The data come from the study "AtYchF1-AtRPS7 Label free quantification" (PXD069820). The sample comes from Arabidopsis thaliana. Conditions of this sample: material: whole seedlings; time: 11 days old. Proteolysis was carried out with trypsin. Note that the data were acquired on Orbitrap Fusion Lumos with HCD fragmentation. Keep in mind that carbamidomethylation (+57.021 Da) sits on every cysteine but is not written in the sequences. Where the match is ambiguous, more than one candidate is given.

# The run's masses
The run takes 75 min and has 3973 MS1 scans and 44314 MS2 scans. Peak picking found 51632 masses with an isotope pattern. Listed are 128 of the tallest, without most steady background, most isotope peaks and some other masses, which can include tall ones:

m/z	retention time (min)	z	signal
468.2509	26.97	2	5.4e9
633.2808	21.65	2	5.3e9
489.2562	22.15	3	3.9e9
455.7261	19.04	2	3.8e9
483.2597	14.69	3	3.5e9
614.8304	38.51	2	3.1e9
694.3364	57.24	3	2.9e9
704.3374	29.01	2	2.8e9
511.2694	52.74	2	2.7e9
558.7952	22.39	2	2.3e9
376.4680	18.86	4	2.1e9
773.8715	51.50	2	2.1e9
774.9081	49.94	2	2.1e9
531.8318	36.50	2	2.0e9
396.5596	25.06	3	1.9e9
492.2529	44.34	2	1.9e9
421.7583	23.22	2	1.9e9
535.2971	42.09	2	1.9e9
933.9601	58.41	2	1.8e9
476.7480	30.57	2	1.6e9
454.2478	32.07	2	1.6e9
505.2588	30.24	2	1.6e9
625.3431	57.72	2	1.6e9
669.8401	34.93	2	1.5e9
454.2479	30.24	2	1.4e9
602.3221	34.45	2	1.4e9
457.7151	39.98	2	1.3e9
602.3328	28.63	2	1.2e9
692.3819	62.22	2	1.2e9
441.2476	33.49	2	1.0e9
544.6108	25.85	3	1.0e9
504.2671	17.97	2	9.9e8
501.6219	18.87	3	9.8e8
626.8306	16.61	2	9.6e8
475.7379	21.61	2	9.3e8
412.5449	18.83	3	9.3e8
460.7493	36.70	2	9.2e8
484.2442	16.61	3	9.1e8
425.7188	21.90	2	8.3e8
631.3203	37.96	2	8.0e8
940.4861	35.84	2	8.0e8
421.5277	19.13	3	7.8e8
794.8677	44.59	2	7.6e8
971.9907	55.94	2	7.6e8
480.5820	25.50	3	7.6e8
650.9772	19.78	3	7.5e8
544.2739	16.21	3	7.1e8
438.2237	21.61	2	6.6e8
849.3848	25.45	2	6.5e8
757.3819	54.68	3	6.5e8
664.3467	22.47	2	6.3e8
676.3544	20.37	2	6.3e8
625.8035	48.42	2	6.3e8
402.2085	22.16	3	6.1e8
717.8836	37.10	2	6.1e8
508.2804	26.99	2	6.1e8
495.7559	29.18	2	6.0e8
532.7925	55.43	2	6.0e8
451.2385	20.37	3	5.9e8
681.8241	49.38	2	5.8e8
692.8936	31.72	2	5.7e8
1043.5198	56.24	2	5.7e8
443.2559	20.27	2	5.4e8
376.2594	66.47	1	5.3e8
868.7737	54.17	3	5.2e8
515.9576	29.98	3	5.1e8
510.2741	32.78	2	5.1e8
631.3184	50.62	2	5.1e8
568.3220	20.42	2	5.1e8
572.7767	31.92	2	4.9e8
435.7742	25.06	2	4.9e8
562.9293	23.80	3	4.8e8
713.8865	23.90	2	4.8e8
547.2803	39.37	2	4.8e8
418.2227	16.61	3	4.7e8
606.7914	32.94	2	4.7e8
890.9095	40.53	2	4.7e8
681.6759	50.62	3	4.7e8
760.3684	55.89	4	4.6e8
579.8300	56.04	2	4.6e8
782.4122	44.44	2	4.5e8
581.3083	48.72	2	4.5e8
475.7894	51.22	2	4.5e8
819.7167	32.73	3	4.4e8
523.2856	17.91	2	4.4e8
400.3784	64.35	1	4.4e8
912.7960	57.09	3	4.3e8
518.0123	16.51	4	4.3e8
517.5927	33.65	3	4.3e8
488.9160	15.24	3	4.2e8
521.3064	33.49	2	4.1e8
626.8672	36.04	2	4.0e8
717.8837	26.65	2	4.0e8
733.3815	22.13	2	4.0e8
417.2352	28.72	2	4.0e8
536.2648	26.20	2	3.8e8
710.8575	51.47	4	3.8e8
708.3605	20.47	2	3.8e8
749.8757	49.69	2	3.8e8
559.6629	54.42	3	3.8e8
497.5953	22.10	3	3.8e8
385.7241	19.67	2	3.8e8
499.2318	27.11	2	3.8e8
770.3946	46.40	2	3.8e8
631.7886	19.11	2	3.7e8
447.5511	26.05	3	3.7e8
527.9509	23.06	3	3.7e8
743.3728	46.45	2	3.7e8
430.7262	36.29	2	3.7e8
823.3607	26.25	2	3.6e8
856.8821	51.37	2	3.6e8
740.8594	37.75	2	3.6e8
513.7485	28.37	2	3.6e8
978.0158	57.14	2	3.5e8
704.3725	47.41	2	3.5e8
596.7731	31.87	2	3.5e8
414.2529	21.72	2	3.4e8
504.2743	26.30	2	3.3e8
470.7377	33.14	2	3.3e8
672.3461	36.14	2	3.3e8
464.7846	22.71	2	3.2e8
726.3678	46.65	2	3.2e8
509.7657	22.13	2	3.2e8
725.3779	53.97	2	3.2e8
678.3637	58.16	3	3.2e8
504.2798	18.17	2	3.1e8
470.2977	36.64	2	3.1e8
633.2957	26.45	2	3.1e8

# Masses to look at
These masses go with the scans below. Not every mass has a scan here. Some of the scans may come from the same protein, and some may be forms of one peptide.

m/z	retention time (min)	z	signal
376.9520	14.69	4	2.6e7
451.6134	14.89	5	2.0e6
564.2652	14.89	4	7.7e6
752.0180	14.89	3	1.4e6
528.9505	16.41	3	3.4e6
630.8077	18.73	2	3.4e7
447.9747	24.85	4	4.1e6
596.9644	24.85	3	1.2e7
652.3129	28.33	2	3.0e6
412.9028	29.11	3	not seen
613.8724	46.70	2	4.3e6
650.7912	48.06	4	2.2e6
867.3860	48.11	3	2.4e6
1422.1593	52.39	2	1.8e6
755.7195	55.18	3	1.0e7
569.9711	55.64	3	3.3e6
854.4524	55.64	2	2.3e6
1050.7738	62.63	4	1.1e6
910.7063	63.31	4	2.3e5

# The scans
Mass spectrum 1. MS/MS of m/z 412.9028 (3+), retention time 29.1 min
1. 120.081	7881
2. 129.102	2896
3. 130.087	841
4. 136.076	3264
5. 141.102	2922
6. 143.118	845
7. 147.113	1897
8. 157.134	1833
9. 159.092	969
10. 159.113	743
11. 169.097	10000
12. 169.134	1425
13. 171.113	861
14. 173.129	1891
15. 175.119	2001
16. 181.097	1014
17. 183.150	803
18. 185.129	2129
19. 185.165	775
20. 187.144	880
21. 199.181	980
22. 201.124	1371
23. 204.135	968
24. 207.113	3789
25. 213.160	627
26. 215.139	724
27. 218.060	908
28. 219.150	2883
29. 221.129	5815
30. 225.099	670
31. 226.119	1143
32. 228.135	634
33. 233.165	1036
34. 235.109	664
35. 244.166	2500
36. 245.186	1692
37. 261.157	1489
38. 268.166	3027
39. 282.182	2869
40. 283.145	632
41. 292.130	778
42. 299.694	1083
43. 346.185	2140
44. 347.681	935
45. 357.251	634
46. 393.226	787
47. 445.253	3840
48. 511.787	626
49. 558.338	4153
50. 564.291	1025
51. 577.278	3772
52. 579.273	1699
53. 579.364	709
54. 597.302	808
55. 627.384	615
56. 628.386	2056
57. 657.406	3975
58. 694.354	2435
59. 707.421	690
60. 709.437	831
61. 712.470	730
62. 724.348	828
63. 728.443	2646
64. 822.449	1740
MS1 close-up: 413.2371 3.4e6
Candidate sequences:
1. LTSLDQYIKR (prob. 90%)
Protein: Endoplasmin homolog (HSP90-7, Q9STX5)
Annotated peaks: 136.08 is immonium Y | 175.12 is y1 | 822.45 is y6 | 187.14 is a2 | 215.14 is b2 | 579.36 is y4 | 707.42 is y5 | 511.79 is y8^2

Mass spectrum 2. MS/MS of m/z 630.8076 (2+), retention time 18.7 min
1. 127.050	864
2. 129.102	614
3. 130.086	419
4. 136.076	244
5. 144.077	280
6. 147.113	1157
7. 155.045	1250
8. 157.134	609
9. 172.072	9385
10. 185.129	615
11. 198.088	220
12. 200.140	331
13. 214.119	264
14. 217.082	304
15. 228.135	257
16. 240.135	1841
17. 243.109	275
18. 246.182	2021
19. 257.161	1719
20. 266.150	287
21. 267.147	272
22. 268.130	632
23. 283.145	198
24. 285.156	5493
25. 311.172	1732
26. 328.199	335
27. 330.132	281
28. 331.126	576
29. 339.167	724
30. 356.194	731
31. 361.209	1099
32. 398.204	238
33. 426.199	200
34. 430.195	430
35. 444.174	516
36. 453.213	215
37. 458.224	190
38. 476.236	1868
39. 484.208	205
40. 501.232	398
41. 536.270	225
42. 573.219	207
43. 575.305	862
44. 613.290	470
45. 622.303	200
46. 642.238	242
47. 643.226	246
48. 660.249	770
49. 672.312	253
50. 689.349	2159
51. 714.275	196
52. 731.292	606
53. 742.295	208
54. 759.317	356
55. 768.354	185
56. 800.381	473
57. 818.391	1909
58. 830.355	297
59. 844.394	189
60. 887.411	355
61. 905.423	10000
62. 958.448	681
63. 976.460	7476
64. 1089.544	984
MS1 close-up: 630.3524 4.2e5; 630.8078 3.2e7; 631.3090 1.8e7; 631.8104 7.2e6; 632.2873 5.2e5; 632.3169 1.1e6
Candidate sequences:
1. GNLASENVDDVK (prob. 99%)
Protein: Endoplasmin homolog (HSP90-7, Q9STX5)
Annotated peaks: 905.42 is y8 | 172.07 is b2 | 976.46 is y9 | 285.16 is b3 | 689.35 is y6 | 246.18 is y2 | 818.39 is y7 | 476.24 is y4 | 257.16 is a3 | 155.05 is b2-17 | 147.11 is y1 | 361.21 is y3 | 1089.54 is y10 | 575.31 is y5 | 356.19 is b4 | 339.17 is b4-17 | 958.45 is y9-18 | 268.13 is b3-17 | 185.13 is internal LA | 129.10 is y1-18 | 157.13 is internal LA-28 | 331.13 is internal SEN | 444.17 is internal NVDD | 800.38 is y7-18 | 430.20 is internal SENV | 130.09 is y1-17 | 887.41 is y8-18 | 328.20 is a4 | 200.14 is internal NL-28 | 217.08 is internal SE | 330.13 is internal VDD | 144.08 is a2 | 267.15 is b3-18 | 214.12 is internal NV | 228.14 is internal NL | 536.27 is y10-18^2 | 453.21 is y8^2 | 426.20 is b5-17 | 458.22 is y4-18 | 768.35 is b8-17

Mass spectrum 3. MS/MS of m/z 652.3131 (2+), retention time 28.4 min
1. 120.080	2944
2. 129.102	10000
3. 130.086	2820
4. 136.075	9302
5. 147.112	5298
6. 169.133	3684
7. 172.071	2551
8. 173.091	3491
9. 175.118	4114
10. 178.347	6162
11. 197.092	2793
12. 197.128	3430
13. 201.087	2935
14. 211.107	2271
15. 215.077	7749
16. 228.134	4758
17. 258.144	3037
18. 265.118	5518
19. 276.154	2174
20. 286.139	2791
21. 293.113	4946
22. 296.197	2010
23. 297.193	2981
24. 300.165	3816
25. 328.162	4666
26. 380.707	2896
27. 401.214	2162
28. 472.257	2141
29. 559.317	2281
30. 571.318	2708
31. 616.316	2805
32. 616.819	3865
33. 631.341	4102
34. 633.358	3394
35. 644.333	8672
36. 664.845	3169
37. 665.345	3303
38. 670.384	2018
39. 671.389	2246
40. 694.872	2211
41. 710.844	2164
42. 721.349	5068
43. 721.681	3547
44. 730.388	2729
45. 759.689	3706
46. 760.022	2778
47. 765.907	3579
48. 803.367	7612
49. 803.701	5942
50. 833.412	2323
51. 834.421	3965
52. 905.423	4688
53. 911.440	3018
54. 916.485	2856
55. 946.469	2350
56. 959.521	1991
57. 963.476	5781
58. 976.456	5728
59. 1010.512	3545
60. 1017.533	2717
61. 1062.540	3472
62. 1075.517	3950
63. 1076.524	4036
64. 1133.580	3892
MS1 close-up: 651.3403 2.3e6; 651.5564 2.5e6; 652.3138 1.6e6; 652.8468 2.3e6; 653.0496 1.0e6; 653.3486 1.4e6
Candidate sequences:
1. [+43.0058]-GNLASENVDDVK (prob. 40%)
2. something unlisted (prob. 60%)
Protein: Endoplasmin homolog (HSP90-7, Q9STX5), if the peptide is right
Annotated peaks: 129.10 is y1-18 | 215.08 is b2 | 976.46 is y9 | 147.11 is y1 | 905.42 is y8 | 328.16 is b3 | 300.17 is a3 | 130.09 is y1-17

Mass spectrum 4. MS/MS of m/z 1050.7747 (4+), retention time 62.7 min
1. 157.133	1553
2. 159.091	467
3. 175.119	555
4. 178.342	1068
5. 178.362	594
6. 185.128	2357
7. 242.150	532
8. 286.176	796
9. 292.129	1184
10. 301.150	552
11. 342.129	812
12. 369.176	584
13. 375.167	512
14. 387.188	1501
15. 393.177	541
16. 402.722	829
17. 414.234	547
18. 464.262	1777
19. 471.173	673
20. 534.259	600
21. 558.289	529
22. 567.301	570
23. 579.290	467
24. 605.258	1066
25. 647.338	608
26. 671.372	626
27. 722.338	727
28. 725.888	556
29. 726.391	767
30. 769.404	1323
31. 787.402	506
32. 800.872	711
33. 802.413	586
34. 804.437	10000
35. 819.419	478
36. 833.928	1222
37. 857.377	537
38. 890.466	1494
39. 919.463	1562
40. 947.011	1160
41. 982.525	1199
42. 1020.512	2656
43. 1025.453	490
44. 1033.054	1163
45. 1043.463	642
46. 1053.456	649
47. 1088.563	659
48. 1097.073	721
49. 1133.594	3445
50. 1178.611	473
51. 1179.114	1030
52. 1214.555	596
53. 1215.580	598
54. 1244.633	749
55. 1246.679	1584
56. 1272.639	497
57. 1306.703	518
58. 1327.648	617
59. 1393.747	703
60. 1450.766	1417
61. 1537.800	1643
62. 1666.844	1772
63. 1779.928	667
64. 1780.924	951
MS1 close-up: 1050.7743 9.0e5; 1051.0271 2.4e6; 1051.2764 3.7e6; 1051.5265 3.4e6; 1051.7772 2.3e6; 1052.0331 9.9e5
Candidate sequences:
1. IASDPEDESVKETAQLMYQTALIESGFILTDPKDFAAR (prob. 50%)
2. IASDPEDESVKETAQLMYQTALIESGFLLTDPKDFAAR (prob. 50%)
Protein: Endoplasmin homolog (HSP90-7, Q9STX5)
Annotated peaks, taking the likeliest candidate: 804.44 is y7 | 1133.59 is y10 | 1020.51 is y9 | 185.13 is b2 | 464.26 is y4 | 1666.84 is y15 | 1537.80 is y14 | 1246.68 is y11 | 919.46 is y8 | 157.13 is a2 | 387.19 is b4 | 890.47 is y16^2 | 1450.77 is y13 | 769.40 is y14^2 | 833.93 is y15^2 | 982.53 is y18^2 | 292.13 is internal YQ | 1033.05 is y19^2 | 947.01 is y17^2 | 1179.11 is y21^2 isotope | 1780.92 is y16 isotope | 402.72 is y7^2 | 342.13 is internal DPE | 286.18 is internal TAL | 726.39 is y13^2 isotope | 1097.07 is y20^2 | 800.87 is b15^2 | 1393.75 is y12 | 471.17 is internal PEDE | 1779.93 is y16 | 1088.56 is y20-17^2 | 369.18 is b4-18 | 567.30 is y10^2 | 725.89 is y13^2 | 175.12 is y1 | 301.15 is internal TAQ | 414.23 is internal TAQL | 393.18 is internal YQT | 242.15 is internal QL | 375.17 is internal YQT-18 | 1178.61 is y21^2 | 579.29 is y5

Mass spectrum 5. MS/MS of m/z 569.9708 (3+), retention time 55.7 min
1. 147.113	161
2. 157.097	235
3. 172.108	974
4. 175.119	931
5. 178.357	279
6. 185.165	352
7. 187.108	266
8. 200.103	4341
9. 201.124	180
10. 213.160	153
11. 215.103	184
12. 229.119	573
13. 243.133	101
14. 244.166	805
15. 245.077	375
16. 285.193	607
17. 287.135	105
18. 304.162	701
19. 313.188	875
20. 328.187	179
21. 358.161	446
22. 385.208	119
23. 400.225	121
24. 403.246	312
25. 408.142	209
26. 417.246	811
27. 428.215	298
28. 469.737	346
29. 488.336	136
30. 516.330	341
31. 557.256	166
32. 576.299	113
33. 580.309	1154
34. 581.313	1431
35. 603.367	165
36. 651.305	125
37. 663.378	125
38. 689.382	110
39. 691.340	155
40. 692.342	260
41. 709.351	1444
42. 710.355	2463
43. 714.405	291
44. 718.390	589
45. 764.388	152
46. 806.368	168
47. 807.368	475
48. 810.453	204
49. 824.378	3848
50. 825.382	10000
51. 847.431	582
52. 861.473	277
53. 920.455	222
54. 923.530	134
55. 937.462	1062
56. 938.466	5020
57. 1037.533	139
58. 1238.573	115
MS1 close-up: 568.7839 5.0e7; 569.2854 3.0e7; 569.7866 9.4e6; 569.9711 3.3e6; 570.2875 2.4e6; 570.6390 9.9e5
Candidate sequences:
1. RVFISDEFDELLPK (prob. 90%)
Protein: Endoplasmin homolog (HSP90-7, Q9STX5)
Annotated peaks: 244.17 is y2 | 718.39 is b6 | 847.43 is b7 | 516.33 is b4 | 403.25 is b3 | 714.41 is y6 | 861.47 is y7 | 603.37 is b5 | 147.11 is y1 | 488.34 is a4 | 1238.57 is b10

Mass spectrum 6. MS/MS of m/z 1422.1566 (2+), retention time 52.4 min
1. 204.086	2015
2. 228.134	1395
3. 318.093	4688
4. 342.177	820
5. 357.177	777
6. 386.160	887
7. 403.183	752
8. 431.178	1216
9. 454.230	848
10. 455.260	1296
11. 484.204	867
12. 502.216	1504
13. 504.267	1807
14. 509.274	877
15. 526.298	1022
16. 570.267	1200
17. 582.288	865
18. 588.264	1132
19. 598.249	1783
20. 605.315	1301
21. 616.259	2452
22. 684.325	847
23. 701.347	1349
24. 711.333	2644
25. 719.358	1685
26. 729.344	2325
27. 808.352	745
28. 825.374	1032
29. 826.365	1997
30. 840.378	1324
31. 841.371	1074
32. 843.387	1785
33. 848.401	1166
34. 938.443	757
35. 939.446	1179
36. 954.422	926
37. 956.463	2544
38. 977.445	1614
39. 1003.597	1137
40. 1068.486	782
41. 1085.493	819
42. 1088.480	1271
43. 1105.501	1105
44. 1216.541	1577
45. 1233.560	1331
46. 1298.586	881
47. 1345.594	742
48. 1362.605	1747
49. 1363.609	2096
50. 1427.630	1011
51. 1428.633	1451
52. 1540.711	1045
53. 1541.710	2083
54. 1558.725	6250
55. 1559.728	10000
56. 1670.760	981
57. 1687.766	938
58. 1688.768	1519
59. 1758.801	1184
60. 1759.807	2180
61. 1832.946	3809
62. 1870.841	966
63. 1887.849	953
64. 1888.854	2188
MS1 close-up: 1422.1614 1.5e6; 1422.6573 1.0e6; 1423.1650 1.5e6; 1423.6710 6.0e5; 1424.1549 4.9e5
Candidate sequences:
1. SDDLAGGLNIEAEPVEQQEENTKDEL (prob. 99%)
Protein: Endoplasmin homolog (HSP90-7, Q9STX5)
Annotated peaks: 1559.73 is y13 isotope | 1558.73 is y13 | 318.09 is b3 | 711.33 is b8-18 | 956.46 is b10 | 616.26 is b7 | 729.34 is b8 | 1759.81 is y15 isotope | 1363.61 is y11 isotope | 1541.71 is y13-17 | 826.37 is b9-17 | 504.27 is y4 | 843.39 is b9 | 598.25 is b7-18 | 1362.61 is y11 | 719.36 is y6 | 977.45 is y8 | 1216.54 is y10-17 | 1688.77 is y14 isotope | 502.22 is b5 | 228.13 is internal LN | 701.35 is y6-18 | 1233.56 is y10 | 605.32 is y5 | 1088.48 is y9-17 | 431.18 is b4 | 1758.80 is y15 | 939.45 is b10-17 | 848.40 is y7 | 588.26 is a7 | 1105.50 is y9 | 1540.71 is y13-18 | 825.37 is b9-18 | 1887.85 is y16 | 1687.77 is y14 | 484.20 is b5-18 | 582.29 is internal PVEQQ | 454.23 is internal PVEQ | 342.18 is internal GGLN | 1068.49 is b11-17 | 357.18 is internal NIE | 403.18 is a4

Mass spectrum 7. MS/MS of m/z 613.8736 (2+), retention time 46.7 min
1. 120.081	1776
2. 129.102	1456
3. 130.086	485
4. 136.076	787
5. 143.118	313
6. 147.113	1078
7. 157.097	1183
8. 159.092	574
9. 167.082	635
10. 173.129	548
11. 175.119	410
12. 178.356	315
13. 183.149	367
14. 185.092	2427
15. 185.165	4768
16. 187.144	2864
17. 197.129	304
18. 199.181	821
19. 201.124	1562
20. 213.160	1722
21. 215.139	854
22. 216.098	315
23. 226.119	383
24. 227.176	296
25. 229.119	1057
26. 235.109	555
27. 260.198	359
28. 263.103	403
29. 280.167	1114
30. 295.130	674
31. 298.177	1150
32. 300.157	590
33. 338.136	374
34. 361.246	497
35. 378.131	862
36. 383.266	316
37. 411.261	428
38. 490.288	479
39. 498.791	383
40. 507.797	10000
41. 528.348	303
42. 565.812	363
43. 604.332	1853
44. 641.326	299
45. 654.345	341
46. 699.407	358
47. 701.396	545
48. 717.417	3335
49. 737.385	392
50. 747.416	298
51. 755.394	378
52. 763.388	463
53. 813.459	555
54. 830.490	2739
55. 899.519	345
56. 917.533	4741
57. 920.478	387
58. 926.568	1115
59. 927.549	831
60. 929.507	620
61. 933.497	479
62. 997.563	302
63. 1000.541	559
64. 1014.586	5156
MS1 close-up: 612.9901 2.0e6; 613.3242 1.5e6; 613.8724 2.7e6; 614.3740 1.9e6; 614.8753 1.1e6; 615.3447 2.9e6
Candidate sequences:
1. VLPSIINETLK (prob. 99%)
Protein: Prohibitin-1, mitochondrial (PHB1, O49460) (or a close relative)
Annotated peaks: 507.80 is y9^2 | 1014.59 is y9 | 185.17 is a2 | 917.53 is y8 | 717.42 is y6 | 187.14 is internal TL-28 | 185.09 is internal PS | 604.33 is y5 | 213.16 is b2 | 201.12 is internal SI | 129.10 is y1-18 | 157.10 is internal PS-28 | 298.18 is internal LPS | 280.17 is internal LPS-18 | 147.11 is y1 | 215.14 is internal TL | 199.18 is internal II-28 | 167.08 is internal PS-18 | 173.13 is internal SI-28 | 361.25 is y3 | 130.09 is y1-17 | 490.29 is y4 | 411.26 is internal LPSI | 498.79 is y9-18^2 | 260.20 is y2 | 699.41 is y6-18 | 899.52 is y8-18 | 654.35 is internal PSIINE | 197.13 is internal TL-18 | 997.56 is y9-17 | 227.18 is internal II

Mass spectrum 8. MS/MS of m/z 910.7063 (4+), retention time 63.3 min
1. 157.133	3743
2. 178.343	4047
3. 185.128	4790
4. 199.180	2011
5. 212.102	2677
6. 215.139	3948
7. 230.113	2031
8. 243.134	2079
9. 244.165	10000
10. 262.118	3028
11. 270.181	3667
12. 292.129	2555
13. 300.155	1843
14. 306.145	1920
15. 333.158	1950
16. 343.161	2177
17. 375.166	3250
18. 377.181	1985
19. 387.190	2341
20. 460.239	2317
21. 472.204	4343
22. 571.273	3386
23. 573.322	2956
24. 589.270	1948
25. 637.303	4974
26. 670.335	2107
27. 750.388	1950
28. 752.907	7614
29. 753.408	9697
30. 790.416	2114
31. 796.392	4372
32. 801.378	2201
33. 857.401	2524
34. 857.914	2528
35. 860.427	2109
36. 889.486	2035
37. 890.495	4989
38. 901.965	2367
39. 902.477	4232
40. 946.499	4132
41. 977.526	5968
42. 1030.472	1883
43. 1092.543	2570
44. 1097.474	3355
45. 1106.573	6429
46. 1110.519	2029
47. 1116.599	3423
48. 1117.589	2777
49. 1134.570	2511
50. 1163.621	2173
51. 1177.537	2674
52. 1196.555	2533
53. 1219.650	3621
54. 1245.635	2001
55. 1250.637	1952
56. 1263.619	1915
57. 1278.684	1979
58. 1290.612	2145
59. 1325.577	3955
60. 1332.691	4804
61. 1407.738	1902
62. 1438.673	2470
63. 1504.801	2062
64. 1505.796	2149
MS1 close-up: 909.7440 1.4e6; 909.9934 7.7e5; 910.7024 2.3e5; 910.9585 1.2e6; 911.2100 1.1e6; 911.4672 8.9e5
Candidate sequences:
1. IASDPEDESVKETAQLMYQTALIESGFILTDPK (prob. 45%)
2. IASDPEDESVKETAQLMYQTALIESGFLLTDPK (prob. 45%)
Protein: Endoplasmin homolog (HSP90-7, Q9STX5)
Annotated peaks, taking the likeliest candidate: 244.17 is y2 | 753.41 is y14^2 isotope | 752.91 is y14^2 | 1106.57 is y10 | 977.53 is y9 | 890.50 is y8 | 185.13 is b2 | 157.13 is a2 | 1219.65 is y11 | 573.32 is y5 | 292.13 is internal SGF | 857.40 is b16^2 | 387.19 is b4 | 460.24 is y4 | 1505.80 is y14 isotope | 1504.80 is y14

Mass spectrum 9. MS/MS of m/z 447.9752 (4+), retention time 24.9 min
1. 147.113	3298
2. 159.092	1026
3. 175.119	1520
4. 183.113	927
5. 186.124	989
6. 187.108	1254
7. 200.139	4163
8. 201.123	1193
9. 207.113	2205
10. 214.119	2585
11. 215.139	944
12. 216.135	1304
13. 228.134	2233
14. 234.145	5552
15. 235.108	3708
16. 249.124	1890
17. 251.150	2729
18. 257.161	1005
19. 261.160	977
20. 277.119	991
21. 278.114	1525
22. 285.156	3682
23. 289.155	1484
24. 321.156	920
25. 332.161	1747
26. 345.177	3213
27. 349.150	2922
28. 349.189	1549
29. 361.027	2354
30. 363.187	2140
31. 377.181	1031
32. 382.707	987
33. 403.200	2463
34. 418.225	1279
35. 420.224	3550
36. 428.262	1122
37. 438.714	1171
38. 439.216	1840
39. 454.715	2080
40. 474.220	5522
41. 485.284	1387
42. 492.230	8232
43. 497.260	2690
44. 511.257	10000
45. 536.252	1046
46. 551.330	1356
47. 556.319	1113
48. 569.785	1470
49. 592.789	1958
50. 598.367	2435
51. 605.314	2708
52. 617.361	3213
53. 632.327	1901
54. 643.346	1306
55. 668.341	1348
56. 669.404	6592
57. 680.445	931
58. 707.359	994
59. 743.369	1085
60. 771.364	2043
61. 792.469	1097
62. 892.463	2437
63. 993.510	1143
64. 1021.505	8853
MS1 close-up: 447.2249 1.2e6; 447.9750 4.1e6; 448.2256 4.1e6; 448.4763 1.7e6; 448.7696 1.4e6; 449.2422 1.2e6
Candidate sequences:
1. LHLRDEAGEYLEESK (prob. 99%)
Protein: Endoplasmin homolog (HSP90-7, Q9STX5)
Annotated peaks: 511.26 is b9^2 | 1021.51 is b9 | 492.23 is y4 | 234.15 is y2 | 474.22 is y4-18 | 147.11 is y1 | 345.18 is y3-18 | 251.15 is b2 | 605.31 is y5 | 892.46 is b8 | 363.19 is y3 | 592.79 is b10^2 | 216.14 is y2-18 | 418.23 is b7^2 | 993.51 is a9 | 382.71 is b6^2

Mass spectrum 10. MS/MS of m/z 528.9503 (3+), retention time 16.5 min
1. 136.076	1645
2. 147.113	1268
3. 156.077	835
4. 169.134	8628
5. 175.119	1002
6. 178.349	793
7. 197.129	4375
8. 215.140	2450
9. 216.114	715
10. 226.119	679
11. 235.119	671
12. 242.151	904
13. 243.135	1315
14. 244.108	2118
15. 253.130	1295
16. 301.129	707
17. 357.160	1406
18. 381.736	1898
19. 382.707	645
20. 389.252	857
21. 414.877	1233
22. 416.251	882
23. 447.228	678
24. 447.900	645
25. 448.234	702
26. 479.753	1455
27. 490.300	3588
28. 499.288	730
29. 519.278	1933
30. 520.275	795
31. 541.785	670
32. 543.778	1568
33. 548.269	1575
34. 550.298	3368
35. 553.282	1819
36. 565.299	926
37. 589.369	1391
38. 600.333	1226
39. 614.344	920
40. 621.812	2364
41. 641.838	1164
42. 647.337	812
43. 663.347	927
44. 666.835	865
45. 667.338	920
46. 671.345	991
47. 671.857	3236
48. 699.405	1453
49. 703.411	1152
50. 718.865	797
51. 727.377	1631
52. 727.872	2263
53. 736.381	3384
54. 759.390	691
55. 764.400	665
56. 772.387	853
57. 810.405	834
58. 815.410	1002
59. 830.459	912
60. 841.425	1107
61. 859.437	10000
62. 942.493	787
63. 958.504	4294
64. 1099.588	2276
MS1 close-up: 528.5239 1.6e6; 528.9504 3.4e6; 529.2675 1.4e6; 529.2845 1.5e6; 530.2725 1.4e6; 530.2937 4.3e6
Candidate sequences:
1. IEDKPGNQNVTLTR (prob. 99%)
Protein: Uncharacterized protein At2g39795, mitochondrial (At2g39795, Q8W487)
Annotated peaks: 490.30 is y4 | 736.38 is y13^2 | 550.30 is y10^2 | 671.86 is y12^2 | 215.14 is a2 | 1099.59 is y10 | 727.87 is y13-17^2 | 727.38 is y13-18^2 | 589.37 is y5 | 243.14 is b2 | 703.41 is y6 | 175.12 is y1 | 663.35 is y12-17^2 | 565.30 is b5-18 | 614.34 is y11^2 | 389.25 is y3 | 235.12 is b4-17^2 | 541.79 is y10-17^2

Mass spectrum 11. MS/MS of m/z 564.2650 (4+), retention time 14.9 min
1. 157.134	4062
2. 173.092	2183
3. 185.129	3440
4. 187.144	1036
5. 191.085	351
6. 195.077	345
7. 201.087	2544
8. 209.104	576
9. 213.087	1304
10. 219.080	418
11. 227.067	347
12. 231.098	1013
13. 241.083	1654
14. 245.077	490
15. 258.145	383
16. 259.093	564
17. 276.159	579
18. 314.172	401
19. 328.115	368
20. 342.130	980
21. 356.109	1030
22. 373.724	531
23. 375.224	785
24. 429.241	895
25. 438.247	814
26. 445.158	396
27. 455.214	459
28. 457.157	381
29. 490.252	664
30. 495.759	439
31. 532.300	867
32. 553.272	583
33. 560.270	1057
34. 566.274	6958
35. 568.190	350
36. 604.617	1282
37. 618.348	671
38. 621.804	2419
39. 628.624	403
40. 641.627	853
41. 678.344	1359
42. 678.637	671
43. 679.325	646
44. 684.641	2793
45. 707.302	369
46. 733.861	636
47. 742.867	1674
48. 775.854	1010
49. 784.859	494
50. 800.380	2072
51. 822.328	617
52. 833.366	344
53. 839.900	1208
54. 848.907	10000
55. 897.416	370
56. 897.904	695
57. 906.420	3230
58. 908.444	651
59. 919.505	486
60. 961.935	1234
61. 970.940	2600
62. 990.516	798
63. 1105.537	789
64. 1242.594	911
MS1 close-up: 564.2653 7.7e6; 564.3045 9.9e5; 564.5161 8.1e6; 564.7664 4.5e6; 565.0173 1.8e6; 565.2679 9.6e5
Candidate sequences:
1. LAEEDPDEIHDDEKKDVEK (prob. 99%)
Protein: Endoplasmin homolog (HSP90-7, Q9STX5)
Annotated peaks: 848.91 is y14^2 | 566.27 is y14^3 | 157.13 is a2 | 185.13 is b2 | 906.42 is y15^2 | 970.94 is y16^2 | 201.09 is internal AE | 621.80 is y10^2 | 173.09 is internal AE-28 | 800.38 is y13^2 | 742.87 is y12^2 | 241.08 is internal EE-18 | 678.34 is y11^2 | 213.09 is internal DP | 604.62 is y15^3 | 961.94 is y16-18^2 | 839.90 is y14-18^2 | 231.10 is internal EE-28 | 342.13 is internal EDP | 1242.59 is y10 | 429.24 is y7-18^2 | 438.25 is y7^2 | 990.52 is y8 | 1105.54 is y9 | 375.22 is y3 | 897.90 is y15-17^2 | 618.35 is y5 | 490.25 is y4 | 733.86 is y12-18^2 | 553.27 is y9^2 | 276.16 is y2 | 259.09 is internal EE | 373.72 is y6^2 | 245.08 is internal ED | 455.21 is internal PDEI | 495.76 is y8^2 | 314.17 is b3 | 445.16 is internal AEED | 258.15 is y2-18 | 457.16 is internal EDPD | 897.42 is y15-18^2 | 707.30 is internal PDEIHD | 328.12 is internal DPD | 227.07 is internal ED-18

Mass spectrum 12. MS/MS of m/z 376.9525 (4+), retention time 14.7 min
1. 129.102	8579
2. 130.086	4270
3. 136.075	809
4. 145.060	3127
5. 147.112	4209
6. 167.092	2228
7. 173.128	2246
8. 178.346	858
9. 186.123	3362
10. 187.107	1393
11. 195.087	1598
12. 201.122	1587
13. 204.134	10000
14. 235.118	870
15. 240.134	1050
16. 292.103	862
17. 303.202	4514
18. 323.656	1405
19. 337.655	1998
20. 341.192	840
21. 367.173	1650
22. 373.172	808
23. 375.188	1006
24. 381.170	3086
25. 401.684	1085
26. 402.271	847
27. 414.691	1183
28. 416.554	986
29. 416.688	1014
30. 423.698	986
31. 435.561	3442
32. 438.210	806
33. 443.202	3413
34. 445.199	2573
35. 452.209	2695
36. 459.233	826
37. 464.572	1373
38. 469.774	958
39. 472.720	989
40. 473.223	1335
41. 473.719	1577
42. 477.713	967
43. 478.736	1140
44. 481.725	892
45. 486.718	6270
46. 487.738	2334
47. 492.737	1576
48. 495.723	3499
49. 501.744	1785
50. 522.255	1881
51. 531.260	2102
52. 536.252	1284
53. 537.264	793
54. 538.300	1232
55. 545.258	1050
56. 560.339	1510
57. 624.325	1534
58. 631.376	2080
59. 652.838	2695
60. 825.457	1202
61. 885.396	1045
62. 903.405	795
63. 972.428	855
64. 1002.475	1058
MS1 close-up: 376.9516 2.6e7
Candidate sequences:
1. DAVAWNTMIVGSLK (prob. 35%)
2. NKPERYWEGVVK (prob. 10%)
3. something unlisted (prob. 55%)
Protein: Pentatricopeptide repeat-containing protein At3g50420 (PCMP-E85, Q9SCT2), if the peptide is right
Annotated peaks, taking the likeliest candidate: 129.10 is y1-18 | 130.09 is y1-17 | 147.11 is y1 | 1002.48 is b9

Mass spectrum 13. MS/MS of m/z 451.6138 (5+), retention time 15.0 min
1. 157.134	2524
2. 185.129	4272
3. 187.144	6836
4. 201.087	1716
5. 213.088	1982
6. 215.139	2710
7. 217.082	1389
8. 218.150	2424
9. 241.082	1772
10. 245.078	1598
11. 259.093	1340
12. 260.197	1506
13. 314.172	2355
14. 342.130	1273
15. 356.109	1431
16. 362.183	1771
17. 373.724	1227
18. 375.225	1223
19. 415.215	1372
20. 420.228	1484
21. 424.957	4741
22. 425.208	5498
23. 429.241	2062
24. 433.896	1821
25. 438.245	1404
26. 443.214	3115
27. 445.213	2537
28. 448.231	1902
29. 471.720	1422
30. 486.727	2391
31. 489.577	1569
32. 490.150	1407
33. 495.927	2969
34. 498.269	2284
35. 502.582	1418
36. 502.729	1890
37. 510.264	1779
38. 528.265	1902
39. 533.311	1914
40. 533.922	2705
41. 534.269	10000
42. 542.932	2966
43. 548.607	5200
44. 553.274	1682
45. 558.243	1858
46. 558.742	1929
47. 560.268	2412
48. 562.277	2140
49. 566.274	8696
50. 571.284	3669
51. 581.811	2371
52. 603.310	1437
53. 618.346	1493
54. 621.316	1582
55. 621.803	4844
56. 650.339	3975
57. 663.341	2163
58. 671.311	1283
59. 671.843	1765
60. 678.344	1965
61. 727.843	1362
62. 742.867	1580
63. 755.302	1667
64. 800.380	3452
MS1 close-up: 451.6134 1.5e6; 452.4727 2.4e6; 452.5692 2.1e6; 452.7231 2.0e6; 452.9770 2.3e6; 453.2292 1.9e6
The same neutral mass as scan 11, in a different charge state and at about the same time. Shared peaks include scan 11's y6^2, y7^2, y9^2, y10^2, y11^2, y12^2, y13^2 and y14^3.
Candidate sequences:
1. LAEEDPDEIHDDEKKDVEK (prob. 99%)
Protein: Endoplasmin homolog (HSP90-7, Q9STX5)
Annotated peaks: 566.27 is y14^3 | 425.21 is b4-18 | 621.80 is y10^2 | 185.13 is b2 | 800.38 is y13^2 | 443.21 is b4 | 533.92 is y13^3 | 157.13 is a2 | 314.17 is b3 | 429.24 is y7-18^2 | 678.34 is y11^2 | 558.24 is b5 | 553.27 is y9^2 | 742.87 is y12^2 | 618.35 is y5 | 438.25 is y7^2 | 342.13 is internal EDP | 373.72 is y6^2 | 375.23 is y3

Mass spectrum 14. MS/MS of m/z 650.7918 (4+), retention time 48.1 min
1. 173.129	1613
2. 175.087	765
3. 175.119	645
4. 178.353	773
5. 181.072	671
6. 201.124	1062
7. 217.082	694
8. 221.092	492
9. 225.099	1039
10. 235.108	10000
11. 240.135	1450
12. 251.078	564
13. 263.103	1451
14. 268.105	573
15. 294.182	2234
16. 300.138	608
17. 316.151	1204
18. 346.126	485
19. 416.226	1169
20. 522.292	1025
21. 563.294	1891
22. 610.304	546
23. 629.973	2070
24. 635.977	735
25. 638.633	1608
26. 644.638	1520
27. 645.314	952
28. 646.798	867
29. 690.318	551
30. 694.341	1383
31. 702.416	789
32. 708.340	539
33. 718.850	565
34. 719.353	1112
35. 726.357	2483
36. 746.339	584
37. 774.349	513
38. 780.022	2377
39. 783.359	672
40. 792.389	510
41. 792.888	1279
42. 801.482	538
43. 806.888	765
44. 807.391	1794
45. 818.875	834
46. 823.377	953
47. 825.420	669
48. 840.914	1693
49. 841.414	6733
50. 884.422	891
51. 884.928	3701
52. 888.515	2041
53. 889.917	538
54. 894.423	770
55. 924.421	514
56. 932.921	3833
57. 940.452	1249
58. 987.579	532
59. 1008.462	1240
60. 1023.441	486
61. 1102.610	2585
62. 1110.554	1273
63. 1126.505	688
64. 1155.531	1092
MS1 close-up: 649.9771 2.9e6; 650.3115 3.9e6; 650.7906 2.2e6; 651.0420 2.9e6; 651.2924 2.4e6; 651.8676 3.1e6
Candidate sequences:
1. DFTDEKPMAWSHFNAEGDVEFK (prob. 99%)
Protein: Endoplasmin homolog (HSP90-7, Q9STX5)
Annotated peaks: 235.11 is a2 | 932.92 is y16^2 | 780.02 is y20^3 | 294.18 is y2 | 263.10 is b2 | 694.34 is y6 | 1008.46 is y9 | 1155.53 is y10 | 522.29 is y4 | 646.80 is y11^2 | 818.88 is y14^2 | 894.42 is y8 | 783.36 is y13^2 | 300.14 is internal PMA | 746.34 is y19^3 | 690.32 is y12^2 | 774.35 is y13-18^2 | 346.13 is internal TDE

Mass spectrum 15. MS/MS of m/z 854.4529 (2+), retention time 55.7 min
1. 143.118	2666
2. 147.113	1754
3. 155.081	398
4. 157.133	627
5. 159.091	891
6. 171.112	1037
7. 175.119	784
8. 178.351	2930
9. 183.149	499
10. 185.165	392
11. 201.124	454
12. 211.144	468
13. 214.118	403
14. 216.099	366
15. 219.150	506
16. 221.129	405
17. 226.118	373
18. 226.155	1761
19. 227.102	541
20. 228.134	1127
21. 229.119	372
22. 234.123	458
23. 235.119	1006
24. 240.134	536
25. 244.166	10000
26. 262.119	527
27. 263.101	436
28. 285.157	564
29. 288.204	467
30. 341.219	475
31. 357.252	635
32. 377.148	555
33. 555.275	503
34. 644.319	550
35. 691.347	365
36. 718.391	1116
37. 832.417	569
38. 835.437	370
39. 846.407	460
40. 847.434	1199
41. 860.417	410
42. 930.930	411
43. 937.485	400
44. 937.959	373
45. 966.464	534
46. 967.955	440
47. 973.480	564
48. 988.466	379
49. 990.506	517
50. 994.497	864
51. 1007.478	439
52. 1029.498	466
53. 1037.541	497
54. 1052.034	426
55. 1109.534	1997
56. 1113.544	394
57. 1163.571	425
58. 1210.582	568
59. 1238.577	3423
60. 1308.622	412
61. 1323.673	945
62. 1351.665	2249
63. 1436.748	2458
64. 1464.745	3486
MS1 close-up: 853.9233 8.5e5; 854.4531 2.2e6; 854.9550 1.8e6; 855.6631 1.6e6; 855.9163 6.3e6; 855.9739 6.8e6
Same neutral mass as scan 5, in a different charge state and at about the same time. Shared peaks include scan 5's b6, b7, b10, y1 and y2.
Candidate sequences:
1. RVFISDEFDELLPK (prob. 99%)
Protein: Endoplasmin homolog (HSP90-7, Q9STX5)
Annotated peaks: 244.17 is y2 | 1464.75 is b12 | 1238.58 is b10 | 1436.75 is a12 | 1351.67 is b11 | 1109.53 is b9 | 226.16 is y2-18 | 147.11 is y1 | 847.43 is b7 | 718.39 is b6 | 1323.67 is a11 | 994.50 is b8 | 357.25 is y3 | 1210.58 is a10 | 973.48 is y8-17 | 644.32 is y11-18^2 | 990.51 is y8 | 555.28 is b9^2 | 183.15 is internal LP-28 | 211.14 is internal LP | 201.12 is internal IS

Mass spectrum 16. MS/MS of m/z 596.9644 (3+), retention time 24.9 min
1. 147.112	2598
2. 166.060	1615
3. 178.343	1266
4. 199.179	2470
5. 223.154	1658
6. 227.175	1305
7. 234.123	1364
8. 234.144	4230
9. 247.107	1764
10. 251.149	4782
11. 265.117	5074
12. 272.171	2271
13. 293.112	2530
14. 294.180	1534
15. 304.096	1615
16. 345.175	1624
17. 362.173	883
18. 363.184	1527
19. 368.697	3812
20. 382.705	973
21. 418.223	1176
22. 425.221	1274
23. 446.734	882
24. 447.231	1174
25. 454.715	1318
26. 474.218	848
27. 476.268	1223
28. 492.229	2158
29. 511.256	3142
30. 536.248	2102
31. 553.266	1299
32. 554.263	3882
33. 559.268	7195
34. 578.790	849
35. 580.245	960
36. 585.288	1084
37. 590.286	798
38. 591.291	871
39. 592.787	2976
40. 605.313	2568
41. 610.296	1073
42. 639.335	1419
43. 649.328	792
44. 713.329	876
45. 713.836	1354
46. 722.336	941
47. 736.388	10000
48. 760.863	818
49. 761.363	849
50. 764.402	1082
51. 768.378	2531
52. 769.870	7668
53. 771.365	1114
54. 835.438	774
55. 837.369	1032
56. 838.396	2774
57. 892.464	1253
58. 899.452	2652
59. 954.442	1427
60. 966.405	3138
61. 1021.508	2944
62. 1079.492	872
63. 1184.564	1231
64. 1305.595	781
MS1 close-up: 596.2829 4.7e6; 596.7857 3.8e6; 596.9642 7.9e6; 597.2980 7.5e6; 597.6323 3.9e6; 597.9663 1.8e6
Same neutral mass as scan 9, at another charge and at about the same time. Shared peaks include scan 9's b9, b9^2, b10^2, y1, y2, y3, y4 and y5.
Candidate sequences:
1. LHLRDEAGEYLEESK (prob. 99%)
Protein: Endoplasmin homolog (HSP90-7, Q9STX5)
Annotated peaks: 769.87 is y13^2 | 559.27 is y14^3 | 251.15 is b2 | 234.14 is y2 | 511.26 is b9^2 | 592.79 is b10^2 | 1021.51 is b9 | 838.40 is y14^2 | 147.11 is y1 | 605.31 is y5 | 768.38 is y6 | 492.23 is y4 | 223.15 is a2 | 345.18 is y3-18 | 363.18 is y3 | 954.44 is y8 | 713.84 is y12^2 isotope | 892.46 is b8 | 1184.56 is b10 | 418.22 is b7^2 | 764.40 is b6 | 382.71 is b6^2 | 446.73 is b8^2 | 713.33 is y12^2 | 591.29 is precursor-17^3 | 761.36 is y13-17^2 | 474.22 is y4-18 | 760.86 is y13-18^2 | 649.33 is b11^2 | 835.44 is b7
Probable second peptide in the scan: EYYPYTVEK (2+, m/z 596.28): 293.11 is b2 | 476.27 is y4 | 639.34 is y5 | 736.39 is y6 | 899.45 is y7

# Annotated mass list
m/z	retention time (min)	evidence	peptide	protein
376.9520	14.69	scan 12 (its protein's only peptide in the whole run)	DAVAWNTMIVGSLK (only a guess)	PCMP-E85, if the peptide is right (rests on one peptide)
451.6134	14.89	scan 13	LAEEDPDEIHDDEKKDVEK	HSP90-7
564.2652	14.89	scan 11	LAEEDPDEIHDDEKKDVEK	HSP90-7
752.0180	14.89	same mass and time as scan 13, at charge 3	LAEEDPDEIHDDEKKDVEK	HSP90-7
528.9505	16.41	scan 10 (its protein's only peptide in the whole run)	IEDKPGNQNVTLTR	At2g39795 (rests on one peptide)
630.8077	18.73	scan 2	GNLASENVDDVK	HSP90-7
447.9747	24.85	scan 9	LHLRDEAGEYLEESK	HSP90-7
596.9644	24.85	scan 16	LHLRDEAGEYLEESK	HSP90-7
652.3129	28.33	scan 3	[+43.0058]-GNLASENVDDVK (only a guess)	HSP90-7, if the peptide is right
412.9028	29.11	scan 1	LTSLDQYIKR	HSP90-7
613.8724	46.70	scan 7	VLPSIINETLK	PHB1 (or a close relative)
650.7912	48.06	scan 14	DFTDEKPMAWSHFNAEGDVEFK	HSP90-7
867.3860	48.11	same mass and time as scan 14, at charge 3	DFTDEKPMAWSHFNAEGDVEFK	HSP90-7
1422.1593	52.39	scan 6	SDDLAGGLNIEAEPVEQQEENTKDEL	HSP90-7
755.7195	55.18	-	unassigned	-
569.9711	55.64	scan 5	RVFISDEFDELLPK	HSP90-7
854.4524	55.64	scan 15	RVFISDEFDELLPK	HSP90-7
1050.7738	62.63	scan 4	IASDPEDESVKETAQLMYQTALIESGFILTDPKDFAAR (I or L uncertain)	HSP90-7
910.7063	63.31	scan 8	IASDPEDESVKETAQLMYQTALIESGFILTDPK (I or L uncertain)	HSP90-7

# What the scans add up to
- Scans 1, 2, 4, 5, 6, 8, 9, 11, 13, 14, 15 and 16: 9 peptides of Endoplasmin homolog (HSP90-7, Q9STX5). These scans cover residues 250-264, 370-391, 422-435, 482-500, 551-560, 650-661, 724-761 and 798-823 of its 823 residues. Scan 3 may belong here too.